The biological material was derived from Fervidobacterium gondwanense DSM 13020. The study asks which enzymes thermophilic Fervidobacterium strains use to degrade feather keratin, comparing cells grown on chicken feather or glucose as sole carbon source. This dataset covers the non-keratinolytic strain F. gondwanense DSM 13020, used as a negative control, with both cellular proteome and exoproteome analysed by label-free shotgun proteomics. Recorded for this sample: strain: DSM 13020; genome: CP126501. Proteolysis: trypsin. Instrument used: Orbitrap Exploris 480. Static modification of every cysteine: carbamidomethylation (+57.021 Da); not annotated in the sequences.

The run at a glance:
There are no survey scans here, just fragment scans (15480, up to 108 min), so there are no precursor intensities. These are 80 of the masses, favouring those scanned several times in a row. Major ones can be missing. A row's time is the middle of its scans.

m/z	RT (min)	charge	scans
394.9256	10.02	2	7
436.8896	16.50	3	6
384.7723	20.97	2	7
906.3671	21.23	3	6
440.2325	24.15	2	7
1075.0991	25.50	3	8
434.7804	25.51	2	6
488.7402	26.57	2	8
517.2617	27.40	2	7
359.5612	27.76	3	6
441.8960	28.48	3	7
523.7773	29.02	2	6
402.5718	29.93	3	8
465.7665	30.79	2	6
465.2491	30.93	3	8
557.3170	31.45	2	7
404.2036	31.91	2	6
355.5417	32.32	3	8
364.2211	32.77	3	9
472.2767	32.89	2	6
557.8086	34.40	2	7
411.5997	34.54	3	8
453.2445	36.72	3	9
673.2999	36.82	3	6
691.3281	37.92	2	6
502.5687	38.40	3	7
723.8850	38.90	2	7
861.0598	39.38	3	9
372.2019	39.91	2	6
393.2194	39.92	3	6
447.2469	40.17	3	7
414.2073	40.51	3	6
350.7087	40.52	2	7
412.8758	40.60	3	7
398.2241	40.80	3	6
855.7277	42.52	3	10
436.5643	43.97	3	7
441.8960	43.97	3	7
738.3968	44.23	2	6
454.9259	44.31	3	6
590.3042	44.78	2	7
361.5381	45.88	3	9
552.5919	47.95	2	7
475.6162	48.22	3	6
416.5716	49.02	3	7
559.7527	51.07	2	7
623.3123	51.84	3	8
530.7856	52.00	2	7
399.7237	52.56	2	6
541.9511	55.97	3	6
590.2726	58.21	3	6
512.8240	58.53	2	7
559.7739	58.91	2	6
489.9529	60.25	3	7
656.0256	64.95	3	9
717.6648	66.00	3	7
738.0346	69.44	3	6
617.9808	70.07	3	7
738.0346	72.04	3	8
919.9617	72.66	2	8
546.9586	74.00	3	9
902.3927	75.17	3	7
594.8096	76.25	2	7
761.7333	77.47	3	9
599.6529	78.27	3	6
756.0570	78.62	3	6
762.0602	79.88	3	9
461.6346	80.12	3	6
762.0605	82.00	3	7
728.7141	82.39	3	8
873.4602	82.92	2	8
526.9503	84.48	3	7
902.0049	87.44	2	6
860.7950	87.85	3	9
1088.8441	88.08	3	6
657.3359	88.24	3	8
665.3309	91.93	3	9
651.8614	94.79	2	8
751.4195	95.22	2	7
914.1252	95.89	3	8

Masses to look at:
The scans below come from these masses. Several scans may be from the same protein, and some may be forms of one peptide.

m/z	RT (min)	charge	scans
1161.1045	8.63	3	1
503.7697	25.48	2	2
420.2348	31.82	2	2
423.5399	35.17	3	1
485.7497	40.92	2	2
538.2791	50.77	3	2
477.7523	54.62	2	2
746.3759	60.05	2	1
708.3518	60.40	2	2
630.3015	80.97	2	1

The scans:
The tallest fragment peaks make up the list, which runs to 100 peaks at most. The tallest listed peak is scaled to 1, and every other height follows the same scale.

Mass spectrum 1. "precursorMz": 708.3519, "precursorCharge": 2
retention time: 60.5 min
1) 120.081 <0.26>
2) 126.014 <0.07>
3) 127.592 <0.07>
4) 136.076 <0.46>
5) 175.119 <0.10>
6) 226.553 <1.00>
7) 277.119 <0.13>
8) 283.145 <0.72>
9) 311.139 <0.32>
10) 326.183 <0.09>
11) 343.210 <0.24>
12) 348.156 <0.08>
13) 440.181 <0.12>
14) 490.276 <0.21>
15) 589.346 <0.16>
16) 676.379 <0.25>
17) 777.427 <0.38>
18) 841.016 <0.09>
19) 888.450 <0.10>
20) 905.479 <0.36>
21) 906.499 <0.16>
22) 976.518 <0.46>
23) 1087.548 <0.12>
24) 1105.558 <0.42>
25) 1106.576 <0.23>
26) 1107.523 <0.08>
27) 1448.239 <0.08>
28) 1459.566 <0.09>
Proposed sequence: YFEAQTSVFPAR (confidence 0.99)
Protein: Endoribonuclease L-PSP (SAMN02745226_00525, A0A1M7S5Q4)
Marked peaks: 175.119 [y1 +R]; 343.210 [y3 +PA]; 490.276 [y4 +F]; 589.346 [y5 +V]; 676.379 [y6 +S]; 777.427 [y7 +T]; 905.479 [y8 +Q]; 976.518 [y9 +A]; 1105.558 [y10 +E]; 311.139 [b2 +YF]; 440.181 [b3 +E]; 326.183 [y3-NH3]; 888.450 [y8-NH3]; 1087.548 [y10-H2O]; 283.145 [a2]; 277.119 [internal FE]; 348.156 [internal FEA]; 120.081 [immonium F]; 136.076 [immonium Y]

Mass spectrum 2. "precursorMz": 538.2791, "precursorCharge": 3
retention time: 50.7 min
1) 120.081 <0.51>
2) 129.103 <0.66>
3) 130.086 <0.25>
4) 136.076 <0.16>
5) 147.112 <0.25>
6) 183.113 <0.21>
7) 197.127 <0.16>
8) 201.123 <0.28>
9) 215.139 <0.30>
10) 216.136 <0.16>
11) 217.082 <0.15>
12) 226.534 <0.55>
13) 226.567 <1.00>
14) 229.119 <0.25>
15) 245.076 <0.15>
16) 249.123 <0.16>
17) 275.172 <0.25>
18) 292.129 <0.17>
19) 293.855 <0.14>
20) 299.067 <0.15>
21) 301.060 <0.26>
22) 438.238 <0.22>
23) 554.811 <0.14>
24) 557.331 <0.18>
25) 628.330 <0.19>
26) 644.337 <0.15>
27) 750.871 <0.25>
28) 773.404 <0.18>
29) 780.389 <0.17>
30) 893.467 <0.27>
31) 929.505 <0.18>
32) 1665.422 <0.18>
Proposed sequence: LDEFSKINEVYQK (confidence 0.99)
Protein: Endoribonuclease L-PSP (SAMN02745226_00525, A0A1M7S5Q4)
Marked peaks: 147.112 [y1 +K]; 275.172 [y2 +Q]; 438.238 [y3 +Y]; 780.389 [y6 +NEV]; 893.467 [y7 +I]; 554.811 [y9++ +SK]; 628.330 [y10++ +F]; 229.119 [b2 +LD]; 129.103 [y1-H2O]; 130.086 [y1-NH3]; 201.123 [a2]; 120.081 [immonium F]; 136.076 [immonium Y]

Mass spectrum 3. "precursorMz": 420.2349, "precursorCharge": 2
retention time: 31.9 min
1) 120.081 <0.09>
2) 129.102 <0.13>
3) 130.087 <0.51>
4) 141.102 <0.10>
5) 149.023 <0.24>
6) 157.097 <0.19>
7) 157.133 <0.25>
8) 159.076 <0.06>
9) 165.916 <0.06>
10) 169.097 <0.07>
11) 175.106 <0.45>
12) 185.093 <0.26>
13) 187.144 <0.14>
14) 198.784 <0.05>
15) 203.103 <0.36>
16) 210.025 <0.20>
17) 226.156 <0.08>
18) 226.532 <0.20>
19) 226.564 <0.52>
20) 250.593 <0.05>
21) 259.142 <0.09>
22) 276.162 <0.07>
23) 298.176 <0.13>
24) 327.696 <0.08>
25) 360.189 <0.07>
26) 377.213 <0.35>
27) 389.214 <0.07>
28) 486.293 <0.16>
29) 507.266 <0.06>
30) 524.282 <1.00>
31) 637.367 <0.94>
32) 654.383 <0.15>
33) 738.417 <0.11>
Proposed sequence: TTIFTTR (confidence 0.99)
Protein: Endoribonuclease L-PSP (SAMN02745226_00525, A0A1M7S5Q4)
Marked peaks: 276.162 [y2 +TR]; 377.213 [y3 +T]; 524.282 [y4 +F]; 637.367 [y5 +I]; 738.417 [y6 +T]; 203.103 [b2 +TT]; 259.142 [y2-NH3]; 360.189 [y3-NH3]; 185.093 [b2-H2O]; 298.176 [b3-H2O]; 175.106 [a2]; 120.081 [immonium F]

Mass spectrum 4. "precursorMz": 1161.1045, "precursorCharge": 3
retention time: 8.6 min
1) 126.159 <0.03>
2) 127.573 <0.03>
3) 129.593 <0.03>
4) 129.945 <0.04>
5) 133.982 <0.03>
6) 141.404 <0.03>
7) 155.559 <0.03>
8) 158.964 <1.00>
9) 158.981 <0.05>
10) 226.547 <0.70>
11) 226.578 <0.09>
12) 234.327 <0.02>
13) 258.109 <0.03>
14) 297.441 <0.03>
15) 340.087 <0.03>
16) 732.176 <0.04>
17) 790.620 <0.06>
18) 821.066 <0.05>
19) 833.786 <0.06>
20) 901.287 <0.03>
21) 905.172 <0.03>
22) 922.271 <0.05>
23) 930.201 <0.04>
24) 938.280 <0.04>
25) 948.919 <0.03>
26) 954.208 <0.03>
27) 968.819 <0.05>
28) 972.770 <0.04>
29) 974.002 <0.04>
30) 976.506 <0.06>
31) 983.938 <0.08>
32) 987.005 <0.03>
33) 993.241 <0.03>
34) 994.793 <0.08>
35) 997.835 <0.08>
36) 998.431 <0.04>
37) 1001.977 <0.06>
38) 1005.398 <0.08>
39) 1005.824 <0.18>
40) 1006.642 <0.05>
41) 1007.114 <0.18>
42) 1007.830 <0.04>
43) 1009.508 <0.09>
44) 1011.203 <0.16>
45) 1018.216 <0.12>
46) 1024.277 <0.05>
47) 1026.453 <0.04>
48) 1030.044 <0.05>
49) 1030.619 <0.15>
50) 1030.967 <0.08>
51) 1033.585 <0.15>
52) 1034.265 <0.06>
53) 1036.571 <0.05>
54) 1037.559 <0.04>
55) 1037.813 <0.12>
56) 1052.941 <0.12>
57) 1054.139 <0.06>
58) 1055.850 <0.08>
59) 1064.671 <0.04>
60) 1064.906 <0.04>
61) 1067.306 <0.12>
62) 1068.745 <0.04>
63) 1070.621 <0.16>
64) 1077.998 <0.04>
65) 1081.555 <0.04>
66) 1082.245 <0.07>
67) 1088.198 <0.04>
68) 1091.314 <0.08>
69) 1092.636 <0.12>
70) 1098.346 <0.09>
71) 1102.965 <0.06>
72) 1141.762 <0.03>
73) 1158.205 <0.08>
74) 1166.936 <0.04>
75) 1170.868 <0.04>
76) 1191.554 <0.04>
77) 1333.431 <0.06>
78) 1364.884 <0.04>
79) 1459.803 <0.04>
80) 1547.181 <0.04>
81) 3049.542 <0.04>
Proposed sequence: unassigned

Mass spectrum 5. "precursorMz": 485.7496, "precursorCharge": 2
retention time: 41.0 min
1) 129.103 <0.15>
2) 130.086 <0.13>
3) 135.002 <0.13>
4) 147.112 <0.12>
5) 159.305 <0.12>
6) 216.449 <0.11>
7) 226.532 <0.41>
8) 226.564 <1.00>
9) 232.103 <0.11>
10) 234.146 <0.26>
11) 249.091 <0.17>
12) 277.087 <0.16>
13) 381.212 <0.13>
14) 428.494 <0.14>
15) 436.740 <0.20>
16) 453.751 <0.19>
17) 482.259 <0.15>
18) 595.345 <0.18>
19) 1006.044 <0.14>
Proposed sequence: M(ox)EVLTFSK (confidence 0.99)
Protein: Endoribonuclease L-PSP (SAMN02745226_00525, A0A1M7S5Q4)
Marked peaks: 147.112 [y1 +K]; 234.146 [y2 +S]; 381.212 [y3 +F]; 482.259 [y4 +T]; 595.345 [y5 +L]; 277.087 [b2 +M(ox)E]; 129.103 [y1-H2O]; 130.086 [y1-NH3]; 249.091 [a2]; 453.751 [prec-CH4SO++]

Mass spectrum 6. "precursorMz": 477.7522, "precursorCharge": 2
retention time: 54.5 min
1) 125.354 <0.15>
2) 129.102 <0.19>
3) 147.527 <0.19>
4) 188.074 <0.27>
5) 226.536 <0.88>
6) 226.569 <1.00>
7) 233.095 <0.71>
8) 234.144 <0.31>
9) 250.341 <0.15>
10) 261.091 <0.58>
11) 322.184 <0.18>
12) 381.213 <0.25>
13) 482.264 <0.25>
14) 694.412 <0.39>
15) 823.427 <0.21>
Against scan 5, this peptide measures about 15.99 Da lighter. Recurring here: scan 5's y2, y3 and y4. Shifted by that mass: that scan's b2 to 261.091.
Proposed sequence: MEVLTFSK (confidence 0.99)
Protein: Endoribonuclease L-PSP (SAMN02745226_00525, A0A1M7S5Q4)
Marked peaks: 234.144 [y2 +SK]; 381.213 [y3 +F]; 482.264 [y4 +T]; 694.412 [y6 +VL]; 261.091 [b2 +ME]; 129.102 [y1-H2O]; 233.095 [a2]

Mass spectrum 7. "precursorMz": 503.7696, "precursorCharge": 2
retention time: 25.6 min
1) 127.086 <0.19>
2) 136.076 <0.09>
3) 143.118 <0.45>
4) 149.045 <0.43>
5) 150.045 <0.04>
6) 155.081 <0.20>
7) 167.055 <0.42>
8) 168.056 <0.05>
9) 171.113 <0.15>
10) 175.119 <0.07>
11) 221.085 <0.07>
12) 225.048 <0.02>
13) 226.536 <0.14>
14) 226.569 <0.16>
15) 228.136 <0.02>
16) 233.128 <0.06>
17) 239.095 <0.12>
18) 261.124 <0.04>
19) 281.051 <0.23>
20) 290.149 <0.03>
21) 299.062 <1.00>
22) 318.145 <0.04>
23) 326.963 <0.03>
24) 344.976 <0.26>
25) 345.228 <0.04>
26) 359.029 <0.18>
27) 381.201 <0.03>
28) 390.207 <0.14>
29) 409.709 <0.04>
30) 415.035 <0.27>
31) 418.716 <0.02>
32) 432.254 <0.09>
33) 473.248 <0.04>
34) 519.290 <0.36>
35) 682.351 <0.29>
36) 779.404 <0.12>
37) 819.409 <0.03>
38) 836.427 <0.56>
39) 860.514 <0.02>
Proposed sequence: AVGPYSSAVR (confidence 0.99)
Protein: Endoribonuclease L-PSP (SAMN02745226_00525, A0A1M7S5Q4)
Marked peaks: 175.119 [y1 +R]; 345.228 [y3 +AV]; 432.254 [y4 +S]; 519.290 [y5 +S]; 682.351 [y6 +Y]; 779.404 [y7 +P]; 390.207 [y7++]; 836.427 [y8 +G]; 418.716 [y8++]; 171.113 [b2 +AV]; 228.136 [b3 +G]; 381.201 [y7-H2O++]; 409.709 [y8-H2O++]; 143.118 [a2]; 318.145 [internal GPY]; 136.076 [immonium Y]

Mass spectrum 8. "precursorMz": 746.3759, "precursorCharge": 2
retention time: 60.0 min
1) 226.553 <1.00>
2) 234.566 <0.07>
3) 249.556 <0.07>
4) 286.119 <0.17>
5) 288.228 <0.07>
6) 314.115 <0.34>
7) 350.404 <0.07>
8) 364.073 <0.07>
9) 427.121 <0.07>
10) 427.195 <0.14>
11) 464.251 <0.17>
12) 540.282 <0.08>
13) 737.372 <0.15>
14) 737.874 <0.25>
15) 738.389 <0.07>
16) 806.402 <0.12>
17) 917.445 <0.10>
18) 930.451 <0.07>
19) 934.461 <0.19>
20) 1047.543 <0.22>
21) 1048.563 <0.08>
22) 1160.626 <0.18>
Proposed sequence: unassigned

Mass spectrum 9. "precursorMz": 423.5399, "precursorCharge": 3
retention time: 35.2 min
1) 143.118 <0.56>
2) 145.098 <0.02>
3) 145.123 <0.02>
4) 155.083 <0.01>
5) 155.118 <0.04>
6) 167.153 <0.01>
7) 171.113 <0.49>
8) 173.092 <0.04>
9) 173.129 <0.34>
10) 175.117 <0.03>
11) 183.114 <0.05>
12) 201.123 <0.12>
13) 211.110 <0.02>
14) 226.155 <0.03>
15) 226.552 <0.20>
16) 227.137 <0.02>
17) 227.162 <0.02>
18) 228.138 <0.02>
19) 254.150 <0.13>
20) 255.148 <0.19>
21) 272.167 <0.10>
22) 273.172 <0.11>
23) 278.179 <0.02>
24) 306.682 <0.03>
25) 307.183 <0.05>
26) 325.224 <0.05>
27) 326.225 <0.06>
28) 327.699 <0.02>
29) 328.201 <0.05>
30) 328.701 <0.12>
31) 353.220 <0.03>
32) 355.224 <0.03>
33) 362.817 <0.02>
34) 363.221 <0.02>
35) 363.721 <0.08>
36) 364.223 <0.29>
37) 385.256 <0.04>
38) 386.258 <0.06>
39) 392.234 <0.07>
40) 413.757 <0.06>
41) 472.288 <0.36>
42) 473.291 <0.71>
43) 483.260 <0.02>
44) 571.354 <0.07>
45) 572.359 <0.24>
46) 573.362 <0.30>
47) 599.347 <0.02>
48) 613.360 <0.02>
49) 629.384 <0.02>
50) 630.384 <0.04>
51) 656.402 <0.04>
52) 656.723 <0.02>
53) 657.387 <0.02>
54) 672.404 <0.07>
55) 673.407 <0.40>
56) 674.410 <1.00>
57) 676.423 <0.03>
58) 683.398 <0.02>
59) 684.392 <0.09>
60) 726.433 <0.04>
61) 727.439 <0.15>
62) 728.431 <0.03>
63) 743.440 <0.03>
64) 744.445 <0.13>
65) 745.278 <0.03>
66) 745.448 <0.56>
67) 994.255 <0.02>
Proposed sequence: unidentified

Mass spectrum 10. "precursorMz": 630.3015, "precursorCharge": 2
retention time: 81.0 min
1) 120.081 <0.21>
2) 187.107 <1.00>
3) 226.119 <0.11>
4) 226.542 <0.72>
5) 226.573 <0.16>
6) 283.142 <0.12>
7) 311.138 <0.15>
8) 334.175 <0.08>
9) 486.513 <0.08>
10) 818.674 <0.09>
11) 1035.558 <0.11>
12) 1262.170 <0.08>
Relative to scan 1, the neutral mass is about 156.10 Da lighter. The peaks in common include scan 1's b2. Moved by the same mass: that scan's y3 to 187.107 (y2 here), y4 to 334.175 (y3 here).
Proposed sequence: YFEAQTSVFPA (confidence 0.85)
Protein: Endoribonuclease L-PSP (SAMN02745226_00525, A0A1M7S5Q4)
Marked peaks: 187.107 [y2 +PA]; 334.175 [y3 +F]; 311.138 [b2 +YF]; 283.142 [a2]; 120.081 [immonium F]

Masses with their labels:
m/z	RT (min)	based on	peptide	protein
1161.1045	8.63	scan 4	not assigned	-
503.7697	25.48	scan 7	AVGPYSSAVR	Endoribonuclease L-PSP (A0A1M7S5Q4)
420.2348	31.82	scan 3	TTIFTTR	Endoribonuclease L-PSP (A0A1M7S5Q4)
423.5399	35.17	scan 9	not assigned	-
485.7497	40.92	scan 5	M(ox)EVLTFSK	Endoribonuclease L-PSP (A0A1M7S5Q4)
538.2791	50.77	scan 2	LDEFSKINEVYQK	Endoribonuclease L-PSP (A0A1M7S5Q4)
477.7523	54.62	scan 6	MEVLTFSK	Endoribonuclease L-PSP (A0A1M7S5Q4)
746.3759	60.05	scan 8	not assigned	-
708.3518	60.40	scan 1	YFEAQTSVFPAR	Endoribonuclease L-PSP (A0A1M7S5Q4)
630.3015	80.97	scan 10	YFEAQTSVFPA	Endoribonuclease L-PSP (A0A1M7S5Q4)

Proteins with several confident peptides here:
- Scans 1, 2, 3, 5, 6, 7 and 10: 6 peptides of Endoribonuclease L-PSP (SAMN02745226_00525, A0A1M7S5Q4). These scans cover residues 1-8, 12-21 and 74-105 of its 128 residues.